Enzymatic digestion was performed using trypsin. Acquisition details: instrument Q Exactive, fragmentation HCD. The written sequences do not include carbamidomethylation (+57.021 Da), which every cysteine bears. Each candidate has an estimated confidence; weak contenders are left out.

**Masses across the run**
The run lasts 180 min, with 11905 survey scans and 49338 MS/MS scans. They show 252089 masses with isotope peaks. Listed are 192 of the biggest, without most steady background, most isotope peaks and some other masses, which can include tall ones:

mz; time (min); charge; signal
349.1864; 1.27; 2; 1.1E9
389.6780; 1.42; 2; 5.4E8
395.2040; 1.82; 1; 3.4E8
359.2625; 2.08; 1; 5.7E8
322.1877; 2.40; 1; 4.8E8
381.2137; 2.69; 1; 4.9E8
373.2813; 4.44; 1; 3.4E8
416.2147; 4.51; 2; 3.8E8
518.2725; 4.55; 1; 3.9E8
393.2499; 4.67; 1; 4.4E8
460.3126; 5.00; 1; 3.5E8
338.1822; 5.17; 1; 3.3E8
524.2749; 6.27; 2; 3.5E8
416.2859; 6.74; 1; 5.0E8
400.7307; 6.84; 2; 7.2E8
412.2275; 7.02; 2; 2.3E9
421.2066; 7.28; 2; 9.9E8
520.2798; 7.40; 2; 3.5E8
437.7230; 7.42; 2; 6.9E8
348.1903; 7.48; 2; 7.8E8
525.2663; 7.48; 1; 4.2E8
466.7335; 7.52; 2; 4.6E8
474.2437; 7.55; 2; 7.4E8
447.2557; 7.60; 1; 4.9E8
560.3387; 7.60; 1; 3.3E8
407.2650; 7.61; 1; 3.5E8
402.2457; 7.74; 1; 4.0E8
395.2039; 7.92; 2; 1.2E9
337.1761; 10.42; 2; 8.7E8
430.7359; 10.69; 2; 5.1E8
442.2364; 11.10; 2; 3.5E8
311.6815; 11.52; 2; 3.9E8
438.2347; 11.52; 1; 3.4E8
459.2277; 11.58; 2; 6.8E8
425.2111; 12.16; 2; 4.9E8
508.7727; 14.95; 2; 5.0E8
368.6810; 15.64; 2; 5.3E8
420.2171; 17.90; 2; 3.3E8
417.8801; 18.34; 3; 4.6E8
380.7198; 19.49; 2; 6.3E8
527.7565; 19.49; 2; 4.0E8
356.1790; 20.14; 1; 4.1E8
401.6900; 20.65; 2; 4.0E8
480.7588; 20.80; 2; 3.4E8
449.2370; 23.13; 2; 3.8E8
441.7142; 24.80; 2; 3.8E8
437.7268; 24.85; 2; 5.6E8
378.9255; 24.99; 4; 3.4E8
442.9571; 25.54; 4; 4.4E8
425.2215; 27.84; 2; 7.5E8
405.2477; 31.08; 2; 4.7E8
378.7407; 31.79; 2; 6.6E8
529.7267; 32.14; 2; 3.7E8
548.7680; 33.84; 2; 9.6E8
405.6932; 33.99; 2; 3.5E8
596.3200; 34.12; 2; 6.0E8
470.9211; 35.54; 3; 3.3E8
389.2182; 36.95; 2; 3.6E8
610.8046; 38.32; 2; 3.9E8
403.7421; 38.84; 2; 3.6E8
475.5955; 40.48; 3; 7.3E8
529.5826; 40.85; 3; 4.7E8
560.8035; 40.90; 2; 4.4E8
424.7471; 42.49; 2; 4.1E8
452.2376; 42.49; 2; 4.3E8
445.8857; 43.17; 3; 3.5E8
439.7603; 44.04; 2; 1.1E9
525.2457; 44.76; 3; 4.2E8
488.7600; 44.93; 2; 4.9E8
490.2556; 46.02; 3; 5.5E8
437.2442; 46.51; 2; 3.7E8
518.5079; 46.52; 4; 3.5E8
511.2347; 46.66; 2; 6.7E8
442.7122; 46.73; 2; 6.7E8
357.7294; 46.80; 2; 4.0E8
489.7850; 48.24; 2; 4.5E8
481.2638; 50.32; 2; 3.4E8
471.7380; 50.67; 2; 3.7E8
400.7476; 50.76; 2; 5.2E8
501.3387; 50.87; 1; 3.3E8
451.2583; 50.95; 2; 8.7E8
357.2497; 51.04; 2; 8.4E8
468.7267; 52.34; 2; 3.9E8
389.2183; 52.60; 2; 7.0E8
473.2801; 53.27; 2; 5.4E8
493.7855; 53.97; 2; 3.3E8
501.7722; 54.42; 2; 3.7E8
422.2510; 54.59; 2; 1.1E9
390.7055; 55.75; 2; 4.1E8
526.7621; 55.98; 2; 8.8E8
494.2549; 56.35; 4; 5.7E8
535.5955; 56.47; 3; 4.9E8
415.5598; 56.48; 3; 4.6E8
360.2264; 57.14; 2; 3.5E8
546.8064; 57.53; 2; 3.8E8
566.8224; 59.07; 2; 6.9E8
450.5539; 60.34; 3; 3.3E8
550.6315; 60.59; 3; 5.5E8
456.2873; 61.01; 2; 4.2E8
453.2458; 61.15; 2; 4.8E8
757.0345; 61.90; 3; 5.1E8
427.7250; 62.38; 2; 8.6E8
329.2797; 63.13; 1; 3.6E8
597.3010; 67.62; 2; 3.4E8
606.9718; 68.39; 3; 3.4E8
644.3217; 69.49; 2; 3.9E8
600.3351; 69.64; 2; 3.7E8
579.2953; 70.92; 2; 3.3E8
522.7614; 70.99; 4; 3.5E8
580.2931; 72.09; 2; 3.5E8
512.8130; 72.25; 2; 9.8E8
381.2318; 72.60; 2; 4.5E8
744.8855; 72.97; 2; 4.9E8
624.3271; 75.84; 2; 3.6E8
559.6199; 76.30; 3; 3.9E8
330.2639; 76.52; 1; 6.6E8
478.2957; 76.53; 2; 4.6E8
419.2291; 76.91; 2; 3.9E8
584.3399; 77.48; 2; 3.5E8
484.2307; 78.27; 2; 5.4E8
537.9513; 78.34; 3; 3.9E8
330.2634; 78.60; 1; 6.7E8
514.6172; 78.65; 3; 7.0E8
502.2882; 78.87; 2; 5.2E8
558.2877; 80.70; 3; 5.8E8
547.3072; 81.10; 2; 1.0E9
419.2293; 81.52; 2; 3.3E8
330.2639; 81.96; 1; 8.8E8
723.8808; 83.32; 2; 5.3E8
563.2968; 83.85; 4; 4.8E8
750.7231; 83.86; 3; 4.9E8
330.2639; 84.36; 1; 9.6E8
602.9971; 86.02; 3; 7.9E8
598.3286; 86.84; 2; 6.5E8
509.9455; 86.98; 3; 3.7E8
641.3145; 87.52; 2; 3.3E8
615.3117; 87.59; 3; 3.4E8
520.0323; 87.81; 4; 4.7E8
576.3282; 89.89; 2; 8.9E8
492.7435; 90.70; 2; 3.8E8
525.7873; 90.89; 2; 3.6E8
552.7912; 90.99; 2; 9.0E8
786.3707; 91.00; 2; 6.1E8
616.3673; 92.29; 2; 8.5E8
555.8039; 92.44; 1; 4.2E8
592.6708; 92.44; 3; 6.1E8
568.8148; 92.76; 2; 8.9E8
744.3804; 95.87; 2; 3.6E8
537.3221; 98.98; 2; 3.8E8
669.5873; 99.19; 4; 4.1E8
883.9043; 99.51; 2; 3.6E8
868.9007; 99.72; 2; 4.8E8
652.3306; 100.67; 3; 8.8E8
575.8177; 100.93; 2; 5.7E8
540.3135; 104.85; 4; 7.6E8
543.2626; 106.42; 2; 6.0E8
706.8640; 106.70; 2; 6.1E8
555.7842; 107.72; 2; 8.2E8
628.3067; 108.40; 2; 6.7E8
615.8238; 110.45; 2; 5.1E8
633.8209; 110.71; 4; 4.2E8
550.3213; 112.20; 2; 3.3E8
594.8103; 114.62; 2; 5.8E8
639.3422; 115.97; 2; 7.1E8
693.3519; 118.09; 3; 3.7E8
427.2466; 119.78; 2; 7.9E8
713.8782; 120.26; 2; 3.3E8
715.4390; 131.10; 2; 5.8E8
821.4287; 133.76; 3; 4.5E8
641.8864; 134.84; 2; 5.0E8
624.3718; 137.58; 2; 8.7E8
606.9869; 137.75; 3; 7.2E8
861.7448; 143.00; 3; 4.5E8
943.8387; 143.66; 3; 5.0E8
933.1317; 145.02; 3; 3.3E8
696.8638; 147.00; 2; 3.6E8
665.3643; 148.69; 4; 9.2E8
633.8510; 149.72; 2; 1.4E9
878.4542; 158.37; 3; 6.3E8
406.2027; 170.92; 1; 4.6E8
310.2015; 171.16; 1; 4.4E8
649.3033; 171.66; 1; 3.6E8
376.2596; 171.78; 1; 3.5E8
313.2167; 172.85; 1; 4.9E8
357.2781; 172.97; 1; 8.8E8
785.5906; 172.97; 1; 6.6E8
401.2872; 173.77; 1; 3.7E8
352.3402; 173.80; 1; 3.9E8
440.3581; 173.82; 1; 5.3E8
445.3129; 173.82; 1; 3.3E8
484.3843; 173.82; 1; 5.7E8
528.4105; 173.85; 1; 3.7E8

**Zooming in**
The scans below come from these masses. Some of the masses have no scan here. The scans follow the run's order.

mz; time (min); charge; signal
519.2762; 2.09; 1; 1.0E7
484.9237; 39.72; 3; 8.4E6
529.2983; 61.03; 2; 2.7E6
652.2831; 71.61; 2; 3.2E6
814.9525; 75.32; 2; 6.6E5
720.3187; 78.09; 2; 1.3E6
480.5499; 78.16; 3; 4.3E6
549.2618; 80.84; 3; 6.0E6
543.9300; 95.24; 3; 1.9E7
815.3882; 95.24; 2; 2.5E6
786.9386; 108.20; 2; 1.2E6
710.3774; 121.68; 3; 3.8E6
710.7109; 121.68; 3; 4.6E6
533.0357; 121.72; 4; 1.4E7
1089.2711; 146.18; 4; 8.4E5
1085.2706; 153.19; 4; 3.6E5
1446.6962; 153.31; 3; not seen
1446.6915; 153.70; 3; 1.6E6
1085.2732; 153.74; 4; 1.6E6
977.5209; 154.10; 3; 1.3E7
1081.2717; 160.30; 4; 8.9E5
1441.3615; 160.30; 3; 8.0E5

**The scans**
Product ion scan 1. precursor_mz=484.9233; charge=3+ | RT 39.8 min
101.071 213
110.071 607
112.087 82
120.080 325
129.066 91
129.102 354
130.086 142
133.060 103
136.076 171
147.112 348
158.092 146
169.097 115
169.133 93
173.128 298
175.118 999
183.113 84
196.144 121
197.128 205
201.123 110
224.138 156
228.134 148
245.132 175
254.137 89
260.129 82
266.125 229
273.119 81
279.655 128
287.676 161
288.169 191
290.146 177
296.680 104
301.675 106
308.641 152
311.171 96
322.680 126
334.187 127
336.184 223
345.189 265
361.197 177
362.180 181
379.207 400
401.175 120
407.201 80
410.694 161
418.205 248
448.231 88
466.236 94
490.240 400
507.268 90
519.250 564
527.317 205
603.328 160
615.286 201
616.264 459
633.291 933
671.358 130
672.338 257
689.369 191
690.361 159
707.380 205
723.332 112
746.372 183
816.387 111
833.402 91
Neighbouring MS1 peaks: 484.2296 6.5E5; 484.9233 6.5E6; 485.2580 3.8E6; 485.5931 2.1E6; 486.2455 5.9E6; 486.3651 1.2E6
Match: QLHQLSINTQDR
Confidence: 99%
Fragment matches:
| m/z | ion |
|---|---|
| 175.12 | y1 |
| 290.15 | y2 |
| 418.21 | y3 |
| 519.25 | y4 |
| 260.13 | y4^2 |
| 633.29 | y5 |
| 746.37 | y6 |
| 833.40 | y7 |
| 379.21 | b3 |
| 507.27 | b4 |
| 254.14 | b4^2 |
| 707.38 | b6 |
| 158.09 | y1-17 |
| 273.12 | y2-17 |
| 401.18 | y3-17 |
| 615.29 | y5-18 |
| 616.26 | y5-17 |
| 308.64 | y5-17^2 |
| 816.39 | y7-17 |
| 224.14 | b2-18 |
| 361.20 | b3-18 |
| 362.18 | b3-17 |
| 490.24 | b4-17 |
| 245.13 | b4-18^2 |
| 603.33 | b5-17 |
| 301.68 | b5-18^2 |
| 689.37 | b6-18 |
| 690.36 | b6-17 |
| 345.19 | b6-18^2 |
| 101.07 | a1 |
| 173.13 | LS-28 internal |
| 183.11 | LS-18 internal |
| 201.12 | LS internal |
| 228.13 | IN internal |
| 266.13 | HQ internal |
| 466.24 | HQLS internal |
| 110.07 | imm(H) |
| 112.09 | imm(R-17) |

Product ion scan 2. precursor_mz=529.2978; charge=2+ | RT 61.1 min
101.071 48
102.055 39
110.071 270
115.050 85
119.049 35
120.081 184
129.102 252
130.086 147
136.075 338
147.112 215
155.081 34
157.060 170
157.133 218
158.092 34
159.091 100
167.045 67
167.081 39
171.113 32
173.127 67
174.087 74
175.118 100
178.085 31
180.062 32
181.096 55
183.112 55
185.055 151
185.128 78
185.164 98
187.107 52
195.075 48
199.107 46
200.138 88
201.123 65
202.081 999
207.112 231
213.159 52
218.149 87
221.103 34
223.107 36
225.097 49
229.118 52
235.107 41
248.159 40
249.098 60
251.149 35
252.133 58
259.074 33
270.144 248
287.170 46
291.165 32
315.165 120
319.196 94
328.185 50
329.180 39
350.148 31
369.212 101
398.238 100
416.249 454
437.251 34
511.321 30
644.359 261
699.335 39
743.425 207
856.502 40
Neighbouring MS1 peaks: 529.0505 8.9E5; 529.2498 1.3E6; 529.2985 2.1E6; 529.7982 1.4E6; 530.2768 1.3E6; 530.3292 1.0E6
Match: SNIVDLPTAK
Confidence: 99%
Fragment matches:
| m/z | ion |
|---|---|
| 147.11 | y1 |
| 218.15 | y2 |
| 319.20 | y3 |
| 416.25 | y4 |
| 644.36 | y6 |
| 743.43 | y7 |
| 856.50 | y8 |
| 202.08 | b2 |
| 315.17 | b3 |
| 129.10 | y1-18 |
| 130.09 | y1-17 |
| 200.14 | y2-18 |
| 201.12 | y2-17 |
| 398.24 | y4-18 |
| 511.32 | y5-18 |
| 185.06 | b2-17 |
| 174.09 | a2 |
| 287.17 | a3 |
| 171.11 | PT-28 internal |
| 181.10 | PT-18 internal |
| 185.16 | IV-28 internal |
| 199.11 | PT internal |
| 213.16 | IV internal |
| 229.12 | DL internal |
| 252.13 | PTA-18 internal |
| 270.14 | PTA internal |
| 328.19 | IVD internal |

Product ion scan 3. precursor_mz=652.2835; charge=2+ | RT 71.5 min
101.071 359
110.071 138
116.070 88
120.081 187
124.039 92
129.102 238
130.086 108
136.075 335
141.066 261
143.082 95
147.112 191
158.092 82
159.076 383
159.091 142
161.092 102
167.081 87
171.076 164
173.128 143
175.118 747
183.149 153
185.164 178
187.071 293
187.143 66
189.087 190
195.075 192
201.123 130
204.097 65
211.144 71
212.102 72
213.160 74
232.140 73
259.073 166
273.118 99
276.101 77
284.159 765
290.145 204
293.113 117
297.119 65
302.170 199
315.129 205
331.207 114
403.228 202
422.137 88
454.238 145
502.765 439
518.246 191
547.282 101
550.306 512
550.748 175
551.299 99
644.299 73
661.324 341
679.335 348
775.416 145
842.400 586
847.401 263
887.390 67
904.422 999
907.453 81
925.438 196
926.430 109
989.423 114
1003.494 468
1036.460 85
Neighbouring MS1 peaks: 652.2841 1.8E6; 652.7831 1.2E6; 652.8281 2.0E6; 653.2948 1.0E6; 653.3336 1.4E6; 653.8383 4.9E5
Match: GEQM[Oxidation]YEFLDR
Confidence: 99%
Fragment matches:
| m/z | ion |
|---|---|
| 175.12 | y1 |
| 290.15 | y2 |
| 403.23 | y3 |
| 679.34 | y5 |
| 842.40 | y6 |
| 187.07 | b2 |
| 315.13 | b3 |
| 158.09 | y1-17 |
| 273.12 | y2-17 |
| 661.32 | y5-18 |
| 925.44 | y7-64 |
| 297.12 | b3-18 |
| 159.08 | a2 |
| 101.07 | imm(Q) |
| 120.08 | imm(F) |
| 136.08 | imm(Y) |

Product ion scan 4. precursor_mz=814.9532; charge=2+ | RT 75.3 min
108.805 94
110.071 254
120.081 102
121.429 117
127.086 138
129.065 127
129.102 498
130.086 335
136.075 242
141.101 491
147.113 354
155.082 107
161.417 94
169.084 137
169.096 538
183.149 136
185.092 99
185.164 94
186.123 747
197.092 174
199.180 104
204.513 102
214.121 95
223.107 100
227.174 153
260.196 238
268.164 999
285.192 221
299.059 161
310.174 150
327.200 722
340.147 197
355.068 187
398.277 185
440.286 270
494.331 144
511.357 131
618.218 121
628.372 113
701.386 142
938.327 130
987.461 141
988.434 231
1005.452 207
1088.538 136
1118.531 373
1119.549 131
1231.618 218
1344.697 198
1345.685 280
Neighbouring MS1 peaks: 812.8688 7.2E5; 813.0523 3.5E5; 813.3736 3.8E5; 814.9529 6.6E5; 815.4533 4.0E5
Match: no reliable match

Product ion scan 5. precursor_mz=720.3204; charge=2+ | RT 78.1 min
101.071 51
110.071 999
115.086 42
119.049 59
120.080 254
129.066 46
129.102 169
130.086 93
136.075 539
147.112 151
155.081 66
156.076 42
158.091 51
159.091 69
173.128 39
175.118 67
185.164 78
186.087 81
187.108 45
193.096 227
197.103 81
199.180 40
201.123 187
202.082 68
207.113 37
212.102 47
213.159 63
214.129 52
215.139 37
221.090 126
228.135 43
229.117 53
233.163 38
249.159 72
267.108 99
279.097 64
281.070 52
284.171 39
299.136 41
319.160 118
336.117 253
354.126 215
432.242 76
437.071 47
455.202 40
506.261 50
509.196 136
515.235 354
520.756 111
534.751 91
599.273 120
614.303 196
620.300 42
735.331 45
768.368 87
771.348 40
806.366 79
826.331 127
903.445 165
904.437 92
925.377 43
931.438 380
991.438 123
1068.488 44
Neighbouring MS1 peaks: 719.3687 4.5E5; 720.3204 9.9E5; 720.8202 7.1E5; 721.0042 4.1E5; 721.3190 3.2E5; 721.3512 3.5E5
Match: GYDIGQADGMIGDK
Confidence: 90%
Fragment matches:
| m/z | ion |
|---|---|
| 147.11 | y1 |
| 319.16 | y3 |
| 432.24 | y4 |
| 620.30 | y6 |
| 735.33 | y7 |
| 806.37 | y8 |
| 991.44 | y10 |
| 221.09 | b2 |
| 336.12 | b3 |
| 129.10 | y1-18 |
| 130.09 | y1-17 |
| 193.10 | a2 |
| 101.07 | imm(Q) |
| 136.08 | imm(Y) |

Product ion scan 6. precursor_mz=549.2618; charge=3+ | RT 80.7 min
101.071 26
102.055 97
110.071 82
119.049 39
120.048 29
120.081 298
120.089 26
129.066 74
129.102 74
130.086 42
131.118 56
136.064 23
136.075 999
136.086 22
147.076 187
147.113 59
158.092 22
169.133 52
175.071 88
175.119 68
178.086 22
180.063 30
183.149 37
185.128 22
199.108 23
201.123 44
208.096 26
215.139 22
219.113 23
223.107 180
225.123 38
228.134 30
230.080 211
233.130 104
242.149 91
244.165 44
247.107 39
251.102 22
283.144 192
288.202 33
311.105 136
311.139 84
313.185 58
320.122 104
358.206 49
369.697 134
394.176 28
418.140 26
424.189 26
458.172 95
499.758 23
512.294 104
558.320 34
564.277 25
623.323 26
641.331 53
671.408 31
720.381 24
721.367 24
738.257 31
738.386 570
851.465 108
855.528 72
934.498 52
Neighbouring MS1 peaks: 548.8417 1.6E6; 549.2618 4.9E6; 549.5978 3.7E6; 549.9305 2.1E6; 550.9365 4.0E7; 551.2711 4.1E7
Match: SSYFYM[Oxidation]IPESHIR
Confidence: 99%
Fragment matches:
| m/z | ion |
|---|---|
| 175.12 | y1 |
| 288.20 | y2 |
| 512.29 | y4 |
| 641.33 | y5 |
| 738.39 | y6 |
| 369.70 | y6^2 |
| 851.47 | y7 |
| 499.76 | y8^2 |
| 175.07 | b2 |
| 158.09 | y1-17 |
| 623.32 | y5-18 |
| 720.38 | y6-18 |
| 721.37 | y6-17 |
| 320.12 | b3-18 |
| 147.08 | a2 |
| 223.11 | SY-28 internal |
| 251.10 | SY internal |
| 283.14 | YF-28 internal |
| 311.11 | YM[Oxidation] internal |
| 311.14 | YF internal |
| 424.19 | YM[Oxidation]I internal |
| 458.17 | FYM[Oxidation] internal |
| 564.28 | PESHI internal |
| 102.06 | imm(E) |
| 110.07 | imm(H) |
| 120.08 | imm(F) |
| 136.08 | imm(Y) |
Further peaks fit a co-eluting peptide: LQALLSINPK, 2+, precursor 548.84. Ions: y1 147.11, b2 242.15, y2 244.17, b3 313.19, y3 358.21, y5 558.32, y6 671.41, y8 855.53

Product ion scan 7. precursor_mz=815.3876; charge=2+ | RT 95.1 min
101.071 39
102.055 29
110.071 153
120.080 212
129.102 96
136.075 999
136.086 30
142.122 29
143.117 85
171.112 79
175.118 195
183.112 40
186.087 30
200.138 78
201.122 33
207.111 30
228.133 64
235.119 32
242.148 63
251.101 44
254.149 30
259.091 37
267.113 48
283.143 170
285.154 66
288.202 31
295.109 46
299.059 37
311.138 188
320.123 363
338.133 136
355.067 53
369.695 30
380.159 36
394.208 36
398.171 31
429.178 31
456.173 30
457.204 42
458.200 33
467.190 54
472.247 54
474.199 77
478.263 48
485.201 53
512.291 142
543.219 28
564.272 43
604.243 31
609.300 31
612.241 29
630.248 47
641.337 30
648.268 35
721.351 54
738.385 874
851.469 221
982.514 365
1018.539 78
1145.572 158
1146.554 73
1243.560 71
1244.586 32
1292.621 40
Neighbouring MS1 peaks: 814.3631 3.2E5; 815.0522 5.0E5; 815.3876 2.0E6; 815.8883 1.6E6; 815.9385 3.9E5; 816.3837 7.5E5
Relative to scan 6, the neutral mass is about 16.00 Da lighter. Recurring here: scan 6's y1, y2, y4, y5, y6, y6^2 and y7.
Match: SSYFYMIPESHIR
Confidence: 99%
Fragment matches:
| m/z | ion |
|---|---|
| 175.12 | y1 |
| 288.20 | y2 |
| 512.29 | y4 |
| 641.34 | y5 |
| 738.39 | y6 |
| 369.70 | y6^2 |
| 851.47 | y7 |
| 982.51 | y8 |
| 1145.57 | y9 |
| 338.13 | b3 |
| 485.20 | b4 |
| 648.27 | b5 |
| 721.35 | y6-17 |
| 320.12 | b3-18 |
| 467.19 | b4-18 |
| 630.25 | b5-18 |
| 457.20 | a4 |
| 251.10 | SY internal |
| 267.11 | YM-28 internal |
| 283.14 | YF-28 internal |
| 295.11 | YM internal |
| 311.14 | YF internal |
| 380.16 | SYF-18 internal |
| 398.17 | SYF internal |
| 474.20 | YFY internal |
| 564.27 | PESHI internal |
| 102.06 | imm(E) |
| 110.07 | imm(H) |
| 120.08 | imm(F) |
| 136.08 | imm(Y) |

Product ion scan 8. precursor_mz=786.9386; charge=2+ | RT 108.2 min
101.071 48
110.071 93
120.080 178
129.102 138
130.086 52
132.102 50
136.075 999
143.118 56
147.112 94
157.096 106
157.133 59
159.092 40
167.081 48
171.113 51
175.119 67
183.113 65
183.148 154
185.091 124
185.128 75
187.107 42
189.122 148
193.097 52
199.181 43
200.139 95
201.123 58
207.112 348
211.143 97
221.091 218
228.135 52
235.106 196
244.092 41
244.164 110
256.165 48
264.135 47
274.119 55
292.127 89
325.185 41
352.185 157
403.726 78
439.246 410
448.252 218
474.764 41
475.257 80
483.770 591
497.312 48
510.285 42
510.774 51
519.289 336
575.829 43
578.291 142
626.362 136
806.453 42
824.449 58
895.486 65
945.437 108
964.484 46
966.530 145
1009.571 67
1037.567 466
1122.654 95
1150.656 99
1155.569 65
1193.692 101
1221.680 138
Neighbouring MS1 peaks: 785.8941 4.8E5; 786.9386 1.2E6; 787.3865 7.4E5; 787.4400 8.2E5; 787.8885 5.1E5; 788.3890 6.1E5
Match: RIINEPTAAAIAYGL
Confidence: 90%
Could also be: RIINEPTAAALAYGL (10%)
Fragment matches (best match):
| m/z | ion |
|---|---|
| 132.10 | y1 |
| 189.12 | y2 |
| 352.19 | y3 |
| 497.31 | b4 |
| 626.36 | b5 |
| 824.45 | b7 |
| 895.49 | b8 |
| 448.25 | b8^2 |
| 966.53 | b9 |
| 483.77 | b9^2 |
| 1037.57 | b10 |
| 519.29 | b10^2 |
| 1150.66 | b11 |
| 575.83 | b11^2 |
| 1221.68 | b12 |
| 171.11 | y2-18 |
| 806.45 | b7-18 |
| 403.73 | b7-18^2 |
| 439.25 | b8-18^2 |
| 474.76 | b9-18^2 |
| 475.26 | b9-17^2 |
| 510.29 | b10-18^2 |
| 510.77 | b10-17^2 |
| 1009.57 | a10 |
| 1122.65 | a11 |
| 1193.69 | a12 |
| 157.13 | AI-28 internal |
| 185.13 | AI internal |
| 193.10 | YG-28 internal |
| 200.14 | IN-28 internal |
| 207.11 | AY-28 internal |
| 221.09 | YG internal |
| 228.14 | IN internal |
| 235.11 | AY internal |
| 244.09 | NE internal |
| 256.17 | AAI internal |
| 292.13 | AYG internal |
| 136.08 | imm(Y) |

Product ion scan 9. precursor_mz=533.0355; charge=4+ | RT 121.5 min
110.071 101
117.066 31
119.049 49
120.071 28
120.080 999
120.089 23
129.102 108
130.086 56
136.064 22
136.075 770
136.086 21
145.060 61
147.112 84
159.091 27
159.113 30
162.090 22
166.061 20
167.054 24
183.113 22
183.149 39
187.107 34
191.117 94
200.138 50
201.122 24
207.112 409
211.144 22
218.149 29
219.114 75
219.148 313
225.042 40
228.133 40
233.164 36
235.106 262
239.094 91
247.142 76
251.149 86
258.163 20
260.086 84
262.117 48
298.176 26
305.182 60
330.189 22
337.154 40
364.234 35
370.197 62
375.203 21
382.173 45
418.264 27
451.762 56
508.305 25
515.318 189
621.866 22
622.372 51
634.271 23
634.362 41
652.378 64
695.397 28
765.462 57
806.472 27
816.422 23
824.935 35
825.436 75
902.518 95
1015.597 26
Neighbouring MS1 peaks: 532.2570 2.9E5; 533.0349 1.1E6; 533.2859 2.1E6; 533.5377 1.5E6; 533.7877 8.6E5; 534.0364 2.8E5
Match: YAFVSGDFNLIHLHPLSAK
Confidence: 99%
Fragment matches:
| m/z | ion |
|---|---|
| 147.11 | y1 |
| 218.15 | y2 |
| 305.18 | y3 |
| 418.26 | y4 |
| 515.32 | y5 |
| 258.16 | y5^2 |
| 652.38 | y6 |
| 765.46 | y7 |
| 902.52 | y8 |
| 451.76 | y8^2 |
| 1015.60 | y9 |
| 508.31 | y9^2 |
| 621.87 | y11^2 |
| 695.40 | y12^2 |
| 824.94 | y15^2 |
| 235.11 | b2 |
| 382.17 | b3 |
| 129.10 | y1-18 |
| 130.09 | y1-17 |
| 200.14 | y2-18 |
| 201.12 | y2-17 |
| 634.36 | y6-18 |
| 816.42 | y15-17^2 |
| 207.11 | a2 |
| 117.07 | SG-28 internal |
| 145.06 | SG internal |
| 159.11 | VS-28 internal |
| 183.15 | PL-28 internal |
| 187.11 | VS internal |
| 191.12 | AF-28 internal |
| 211.14 | PL internal |
| 219.11 | AF internal |
| 219.15 | FV-28 internal |
| 228.13 | NL internal |
| 247.14 | FV internal |
| 251.15 | IH internal |
| 260.09 | SGD internal |
| 262.12 | FN internal |
| 298.18 | PLS internal |
| 364.23 | LIH internal |
| 375.20 | FNL internal |
| 110.07 | imm(H) |
| 120.08 | imm(F) |
| 136.08 | imm(Y) |

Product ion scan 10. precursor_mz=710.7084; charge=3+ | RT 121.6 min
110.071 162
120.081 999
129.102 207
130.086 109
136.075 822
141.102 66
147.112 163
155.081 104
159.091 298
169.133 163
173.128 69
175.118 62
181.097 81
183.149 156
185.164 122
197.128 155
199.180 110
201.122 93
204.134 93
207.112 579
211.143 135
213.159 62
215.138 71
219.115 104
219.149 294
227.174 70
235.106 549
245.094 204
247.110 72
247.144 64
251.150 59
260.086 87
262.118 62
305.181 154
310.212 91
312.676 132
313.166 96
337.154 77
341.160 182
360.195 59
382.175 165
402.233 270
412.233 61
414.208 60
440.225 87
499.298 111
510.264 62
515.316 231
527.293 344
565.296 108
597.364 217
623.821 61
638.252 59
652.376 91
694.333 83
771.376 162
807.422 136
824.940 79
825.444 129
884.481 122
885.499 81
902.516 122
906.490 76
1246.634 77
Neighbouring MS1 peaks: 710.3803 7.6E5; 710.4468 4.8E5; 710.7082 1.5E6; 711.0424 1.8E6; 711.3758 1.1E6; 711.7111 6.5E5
Match: YAFVSGDFNLIHLHPLSAK as its M+1 isotope
Confidence: 80%
Could also be: YAFVSGDFN[Deamidated]LIHLHPLSAK (5%)
Fragment matches (best match):
| m/z | ion |
|---|---|
| 147.11 | y1 |
| 305.18 | y3 |
| 515.32 | y5 |
| 652.38 | y6 |
| 902.52 | y8 |
| 824.94 | y15^2 |
| 235.11 | b2 |
| 382.18 | b3 |
| 129.10 | y1-18 |
| 130.09 | y1-17 |
| 201.12 | y2-17 |
| 885.50 | y8-17 |
| 499.30 | y9-18^2 |
| 207.11 | a2 |
| 183.15 | PL-28 internal |
| 199.18 | LI-28 internal |
| 211.14 | PL internal |
| 219.15 | FV-28 internal |
| 227.17 | LI internal |
| 247.14 | FV internal |
| 251.15 | IH internal |
| 260.09 | SGD internal |
| 262.12 | FN internal |
| 110.07 | imm(H) |
| 120.08 | imm(F) |
| 136.08 | imm(Y) |
| 825.44 | y15^2 iso1 |

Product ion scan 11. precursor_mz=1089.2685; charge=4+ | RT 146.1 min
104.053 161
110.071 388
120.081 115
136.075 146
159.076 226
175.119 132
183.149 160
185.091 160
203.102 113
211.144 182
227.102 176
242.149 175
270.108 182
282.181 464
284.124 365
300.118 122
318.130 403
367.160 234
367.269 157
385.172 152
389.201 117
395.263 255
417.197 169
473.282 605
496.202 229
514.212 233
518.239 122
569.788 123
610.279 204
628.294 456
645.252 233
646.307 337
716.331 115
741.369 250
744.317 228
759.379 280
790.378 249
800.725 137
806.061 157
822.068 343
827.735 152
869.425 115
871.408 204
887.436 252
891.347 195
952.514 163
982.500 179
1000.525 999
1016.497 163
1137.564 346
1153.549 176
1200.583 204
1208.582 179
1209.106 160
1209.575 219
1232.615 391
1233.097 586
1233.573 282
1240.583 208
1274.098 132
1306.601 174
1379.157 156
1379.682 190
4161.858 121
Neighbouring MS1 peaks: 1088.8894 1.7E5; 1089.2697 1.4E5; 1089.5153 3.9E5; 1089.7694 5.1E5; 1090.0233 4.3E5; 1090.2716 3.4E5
Match: TTDVTGAIQLPEGTEMVM[Oxidation]PGDNVEM[Oxidation]NVELIHPIAMDQGLR
Confidence: 45%
Could also be: TTDVTGAIQLPEGTEM[Oxidation]VMPGDNVEM[Oxidation]NVELIHPIAMDQGLR (40%); something else (15%)
Fragment matches (best match):
| m/z | ion |
|---|---|
| 175.12 | y1 |
| 473.28 | y4 |
| 790.38 | y7 |
| 1137.56 | y10 |
| 1232.62 | y22^2 |
| 822.07 | y22^3 |
| 203.10 | b2 |
| 318.13 | b3 |
| 417.20 | b4 |
| 518.24 | b5 |
| 646.31 | b7 |
| 759.38 | b8 |
| 887.44 | b9 |
| 1000.53 | b10 |
| 982.50 | y9-18 |
| 185.09 | b2-18 |
| 300.12 | b3-18 |
| 628.29 | b7-18 |
| 741.37 | b8-18 |
| 869.43 | b9-18 |
| 389.20 | a4 |
| 159.08 | TG internal |
| 183.15 | LP-28 internal |
| 211.14 | LP internal |
| 227.10 | PE internal |
| 242.15 | IQ internal |
| 270.11 | PGD internal |
| 282.18 | PIA internal |
| 284.12 | PEG internal |
| 385.17 | PEGT internal |
| 514.21 | PEGTE internal |
| 645.25 | PEGTEM internal |
| 104.05 | imm(M) |
| 110.07 | imm(H) |

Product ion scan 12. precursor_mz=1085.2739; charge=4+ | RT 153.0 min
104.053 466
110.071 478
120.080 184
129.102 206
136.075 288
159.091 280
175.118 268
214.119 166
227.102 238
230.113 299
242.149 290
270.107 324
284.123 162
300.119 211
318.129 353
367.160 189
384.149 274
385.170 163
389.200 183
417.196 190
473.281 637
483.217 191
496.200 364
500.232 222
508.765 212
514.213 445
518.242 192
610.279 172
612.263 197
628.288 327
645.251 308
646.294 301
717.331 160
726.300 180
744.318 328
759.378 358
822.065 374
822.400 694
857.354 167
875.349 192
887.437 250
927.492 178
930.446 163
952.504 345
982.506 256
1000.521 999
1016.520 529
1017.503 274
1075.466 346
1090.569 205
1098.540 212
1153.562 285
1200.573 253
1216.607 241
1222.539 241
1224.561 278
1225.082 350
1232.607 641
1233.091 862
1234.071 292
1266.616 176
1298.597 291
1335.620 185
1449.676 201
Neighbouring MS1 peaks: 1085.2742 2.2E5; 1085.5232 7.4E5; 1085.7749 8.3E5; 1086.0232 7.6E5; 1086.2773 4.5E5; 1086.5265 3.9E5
Match: TTDVTGAIQLPEGTEMVMPGDNVEMNVELIHPIAM[Oxidation]DQGLR
Confidence: 90%
Fragment matches:
| m/z | ion |
|---|---|
| 175.12 | y1 |
| 473.28 | y4 |
| 1016.52 | y9 |
| 508.77 | y9^2 |
| 1153.56 | y10 |
| 1232.61 | y22^2 |
| 822.07 | y22^3 |
| 318.13 | b3 |
| 417.20 | b4 |
| 518.24 | b5 |
| 646.29 | b7 |
| 759.38 | b8 |
| 887.44 | b9 |
| 1000.52 | b10 |
| 717.33 | y6-18 |
| 300.12 | b3-18 |
| 500.23 | b5-18 |
| 628.29 | b7-18 |
| 982.51 | b10-18 |
| 1266.62 | b13-17 |
| 389.20 | a4 |
| 214.12 | NV internal |
| 227.10 | PE internal |
| 230.11 | TGA internal |
| 242.15 | IQ internal |
| 270.11 | PGD internal |
| 284.12 | PEG internal |
| 384.15 | PGDN internal |
| 385.17 | PEGT internal |
| 483.22 | PGDNV internal |
| 514.21 | PEGTE internal |
| 612.26 | PGDNVE internal |
| 645.25 | PEGTEM internal |
| 104.05 | imm(M) |
| 110.07 | imm(H) |
| 822.40 | y22^3 iso1 |

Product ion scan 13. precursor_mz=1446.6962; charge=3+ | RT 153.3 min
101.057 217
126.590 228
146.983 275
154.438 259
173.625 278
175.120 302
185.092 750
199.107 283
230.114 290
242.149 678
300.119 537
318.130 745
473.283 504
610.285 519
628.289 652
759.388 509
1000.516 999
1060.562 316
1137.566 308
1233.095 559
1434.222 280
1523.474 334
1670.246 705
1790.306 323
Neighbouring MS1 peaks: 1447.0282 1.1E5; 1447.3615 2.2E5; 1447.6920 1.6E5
Match: TTDVTGAIQLPEGTEMVM[Oxidation]PGDNVEMNVELIHPIAMDQGLR
Confidence: 25%
Could also be: TTDVTGAIQLPEGTEMVMPGDNVEM[Oxidation]NVELIHPIAMDQGLR (15%); TTDVTGAIQLPEGTEM[Oxidation]VMPGDNVEMNVELIHPIAMDQGLR (15%); something else (45%)
Fragment matches (best match):
| m/z | ion |
|---|---|
| 175.12 | y1 |
| 473.28 | y4 |
| 318.13 | b3 |
| 759.39 | b8 |
| 185.09 | b2-18 |
| 300.12 | b3-18 |
| 628.29 | b7-18 |
| 230.11 | TGA internal |
| 242.15 | IQ internal |

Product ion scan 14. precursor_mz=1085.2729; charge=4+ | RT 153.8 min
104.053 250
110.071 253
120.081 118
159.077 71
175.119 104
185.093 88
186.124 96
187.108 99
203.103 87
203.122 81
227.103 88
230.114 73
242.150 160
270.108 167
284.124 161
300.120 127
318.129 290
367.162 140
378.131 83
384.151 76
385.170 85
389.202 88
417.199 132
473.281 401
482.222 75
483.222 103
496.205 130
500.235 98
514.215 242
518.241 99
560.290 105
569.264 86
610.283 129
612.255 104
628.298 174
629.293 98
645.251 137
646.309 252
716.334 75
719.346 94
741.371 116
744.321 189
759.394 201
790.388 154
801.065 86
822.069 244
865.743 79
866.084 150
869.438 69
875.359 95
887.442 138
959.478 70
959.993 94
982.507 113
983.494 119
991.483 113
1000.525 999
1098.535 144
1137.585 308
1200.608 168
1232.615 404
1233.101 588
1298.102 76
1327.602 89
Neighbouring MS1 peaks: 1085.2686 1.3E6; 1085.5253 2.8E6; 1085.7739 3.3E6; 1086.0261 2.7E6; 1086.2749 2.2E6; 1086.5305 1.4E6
The same precursor as scan 12. A modification may sit on another residue here, which would move the fragments between the two sites. Recurring here: scan 12's b7, b8, b9, b10, y1, y4, y22^2 and y22^3.
Match: TTDVTGAIQLPEGTEMVMPGDNVEM[Oxidation]NVELIHPIAMDQGLR
Confidence: 85%
Could also be: something else (15%)
Fragment matches:
| m/z | ion |
|---|---|
| 175.12 | y1 |
| 473.28 | y4 |
| 719.35 | y6 |
| 790.39 | y7 |
| 1137.59 | y10 |
| 991.48 | y17^2 |
| 1232.62 | y22^2 |
| 822.07 | y22^3 |
| 1298.10 | y23^2 |
| 865.74 | y23^3 |
| 203.10 | b2 |
| 318.13 | b3 |
| 417.20 | b4 |
| 518.24 | b5 |
| 646.31 | b7 |
| 759.39 | b8 |
| 887.44 | b9 |
| 1000.53 | b10 |
| 560.29 | y10-18^2 |
| 1200.61 | y22-64^2 |
| 185.09 | b2-18 |
| 300.12 | b3-18 |
| 500.24 | b5-18 |
| 628.30 | b7-18 |
| 741.37 | b8-18 |
| 869.44 | b9-18 |
| 982.51 | b10-18 |
| 983.49 | b10-17 |
| 389.20 | a4 |
| 159.08 | TG internal |
| 227.10 | PE internal |
| 230.11 | TGA internal |
| 242.15 | IQ internal |
| 270.11 | PGD internal |
| 284.12 | PEG internal |
| 384.15 | PGDN internal |
| 385.17 | PEGT internal |
| 483.22 | PGDNV internal |
| 514.22 | PEGTE internal |
| 645.25 | PEGTEM internal |
| 104.05 | imm(M) |
| 110.07 | imm(H) |
| 866.08 | y23^3 iso1 |

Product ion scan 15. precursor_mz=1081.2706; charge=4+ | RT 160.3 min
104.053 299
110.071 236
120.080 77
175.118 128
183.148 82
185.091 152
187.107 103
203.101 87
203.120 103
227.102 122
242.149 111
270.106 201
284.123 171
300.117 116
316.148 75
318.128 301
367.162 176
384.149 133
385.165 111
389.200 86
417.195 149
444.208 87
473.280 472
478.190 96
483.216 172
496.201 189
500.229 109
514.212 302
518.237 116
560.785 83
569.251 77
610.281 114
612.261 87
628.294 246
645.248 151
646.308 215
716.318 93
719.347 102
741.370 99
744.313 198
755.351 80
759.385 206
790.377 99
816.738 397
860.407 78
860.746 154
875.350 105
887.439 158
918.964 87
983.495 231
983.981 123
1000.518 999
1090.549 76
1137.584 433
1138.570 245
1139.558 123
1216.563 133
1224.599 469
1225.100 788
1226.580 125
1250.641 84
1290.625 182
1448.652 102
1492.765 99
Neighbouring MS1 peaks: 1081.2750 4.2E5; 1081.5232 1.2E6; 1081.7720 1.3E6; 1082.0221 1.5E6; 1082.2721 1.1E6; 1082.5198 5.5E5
Compared with scan 14, the neutral mass is about 16.01 Da lighter. The peaks in common include scan 14's b8, b9, b10, y1, y4, y6, y7 and y10. Shifted by that mass, divided by the ion's charge: that scan's y17^2 to 983.50, y22^2 to 1224.60, y22^3 to 816.74, y23^3 to 860.41.
Match: TTDVTGAIQLPEGTEMVMPGDNVEMNVELIHPIAMDQGLR
Confidence: 90%
Fragment matches:
| m/z | ion |
|---|---|
| 175.12 | y1 |
| 473.28 | y4 |
| 719.35 | y6 |
| 790.38 | y7 |
| 1137.58 | y10 |
| 1250.64 | y11 |
| 1492.77 | y13 |
| 918.96 | y16^2 |
| 983.50 | y17^2 |
| 1224.60 | y22^2 |
| 816.74 | y22^3 |
| 860.41 | y23^3 |
| 203.10 | b2 |
| 318.13 | b3 |
| 417.20 | b4 |
| 518.24 | b5 |
| 646.31 | b7 |
| 759.39 | b8 |
| 887.44 | b9 |
| 1000.52 | b10 |
| 560.79 | y10-17^2 |
| 1138.57 | y20-18^2 |
| 185.09 | b2-18 |
| 300.12 | b3-18 |
| 500.23 | b5-18 |
| 628.29 | b7-18 |
| 741.37 | b8-18 |
| 389.20 | a4 |
| 227.10 | PE internal |
| 242.15 | IQ internal |
| 270.11 | PGD internal |
| 284.12 | PEG internal |
| 316.15 | TDV internal |
| 384.15 | PGDN internal |
| 483.22 | PGDNV internal |
| 514.21 | PEGTE internal |
| 612.26 | PGDNVE internal |
| 645.25 | PEGTEM internal |
| 104.05 | imm(M) |
| 110.07 | imm(H) |
| 860.75 | y23^3 iso1 |
| 1225.10 | y22^2 iso1 |

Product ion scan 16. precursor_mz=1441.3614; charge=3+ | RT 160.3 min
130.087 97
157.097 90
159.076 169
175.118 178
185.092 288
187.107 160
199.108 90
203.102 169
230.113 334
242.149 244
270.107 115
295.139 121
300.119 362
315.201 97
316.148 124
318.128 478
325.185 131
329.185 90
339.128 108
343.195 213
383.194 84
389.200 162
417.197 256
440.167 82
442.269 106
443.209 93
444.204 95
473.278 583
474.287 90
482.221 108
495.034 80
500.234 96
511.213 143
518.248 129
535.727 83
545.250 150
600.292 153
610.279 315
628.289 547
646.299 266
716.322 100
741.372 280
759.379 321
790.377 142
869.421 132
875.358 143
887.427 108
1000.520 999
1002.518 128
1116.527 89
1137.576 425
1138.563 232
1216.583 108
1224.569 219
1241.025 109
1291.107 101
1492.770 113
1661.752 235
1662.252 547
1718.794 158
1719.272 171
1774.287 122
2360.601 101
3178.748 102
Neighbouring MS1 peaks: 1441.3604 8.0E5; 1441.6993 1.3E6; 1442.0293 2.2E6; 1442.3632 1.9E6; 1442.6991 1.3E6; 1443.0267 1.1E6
The same neutral mass as scan 15, at another charge and at about the same time. The peaks in common include scan 15's b8, b9, b10, y1, y4, y7, y10 and y13.
Match: TTDVTGAIQLPEGTEMVMPGDNVEMNVELIHPIAMDQGLR
Confidence: 90%
Fragment matches:
| m/z | ion |
|---|---|
| 175.12 | y1 |
| 473.28 | y4 |
| 790.38 | y7 |
| 1137.58 | y10 |
| 1492.77 | y13 |
| 1661.75 | y30^2 |
| 203.10 | b2 |
| 318.13 | b3 |
| 417.20 | b4 |
| 518.25 | b5 |
| 646.30 | b7 |
| 759.38 | b8 |
| 887.43 | b9 |
| 1000.52 | b10 |
| 1138.56 | y20-18^2 |
| 185.09 | b2-18 |
| 300.12 | b3-18 |
| 500.23 | b5-18 |
| 628.29 | b7-18 |
| 741.37 | b8-18 |
| 869.42 | b9-18 |
| 389.20 | a4 |
| 159.08 | TG internal |
| 230.11 | TGA internal |
| 242.15 | IQ internal |
| 270.11 | PGD internal |
| 316.15 | TDV internal |
| 343.20 | TGAI internal |
| 1662.25 | y30^2 iso1 |

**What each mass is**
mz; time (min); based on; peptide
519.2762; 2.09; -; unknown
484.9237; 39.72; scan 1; QLHQLSINTQDR
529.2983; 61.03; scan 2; SNIVDLPTAK
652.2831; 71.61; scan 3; GEQM[Oxidation]YEFLDR
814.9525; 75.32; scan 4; unknown
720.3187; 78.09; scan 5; GYDIGQADGMIGDK
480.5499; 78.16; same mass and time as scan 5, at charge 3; GYDIGQADGMIGDK
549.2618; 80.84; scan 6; SSYFYM[Oxidation]IPESHIR
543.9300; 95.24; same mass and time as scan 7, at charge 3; SSYFYMIPESHIR
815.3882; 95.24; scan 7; SSYFYMIPESHIR
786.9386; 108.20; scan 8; RIINEPTAAAIAYGL
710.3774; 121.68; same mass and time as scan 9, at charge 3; YAFVSGDFNLIHLHPLSAK
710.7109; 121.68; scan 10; YAFVSGDFNLIHLHPLSAK as its M+1 isotope (uncertain)
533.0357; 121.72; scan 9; YAFVSGDFNLIHLHPLSAK
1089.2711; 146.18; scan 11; TTDVTGAIQLPEGTEMVM[Oxidation]PGDNVEM[Oxidation]NVELIHPIAMDQGLR (site uncertain)
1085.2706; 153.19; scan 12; TTDVTGAIQLPEGTEMVMPGDNVEMNVELIHPIAM[Oxidation]DQGLR
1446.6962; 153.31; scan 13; TTDVTGAIQLPEGTEMVM[Oxidation]PGDNVEMNVELIHPIAMDQGLR (only a guess)
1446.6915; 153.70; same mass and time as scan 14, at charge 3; TTDVTGAIQLPEGTEMVMPGDNVEM[Oxidation]NVELIHPIAMDQGLR
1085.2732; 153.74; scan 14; TTDVTGAIQLPEGTEMVMPGDNVEM[Oxidation]NVELIHPIAMDQGLR
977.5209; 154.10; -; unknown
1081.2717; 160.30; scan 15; TTDVTGAIQLPEGTEMVMPGDNVEMNVELIHPIAMDQGLR
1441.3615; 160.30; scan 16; TTDVTGAIQLPEGTEMVMPGDNVEMNVELIHPIAMDQGLR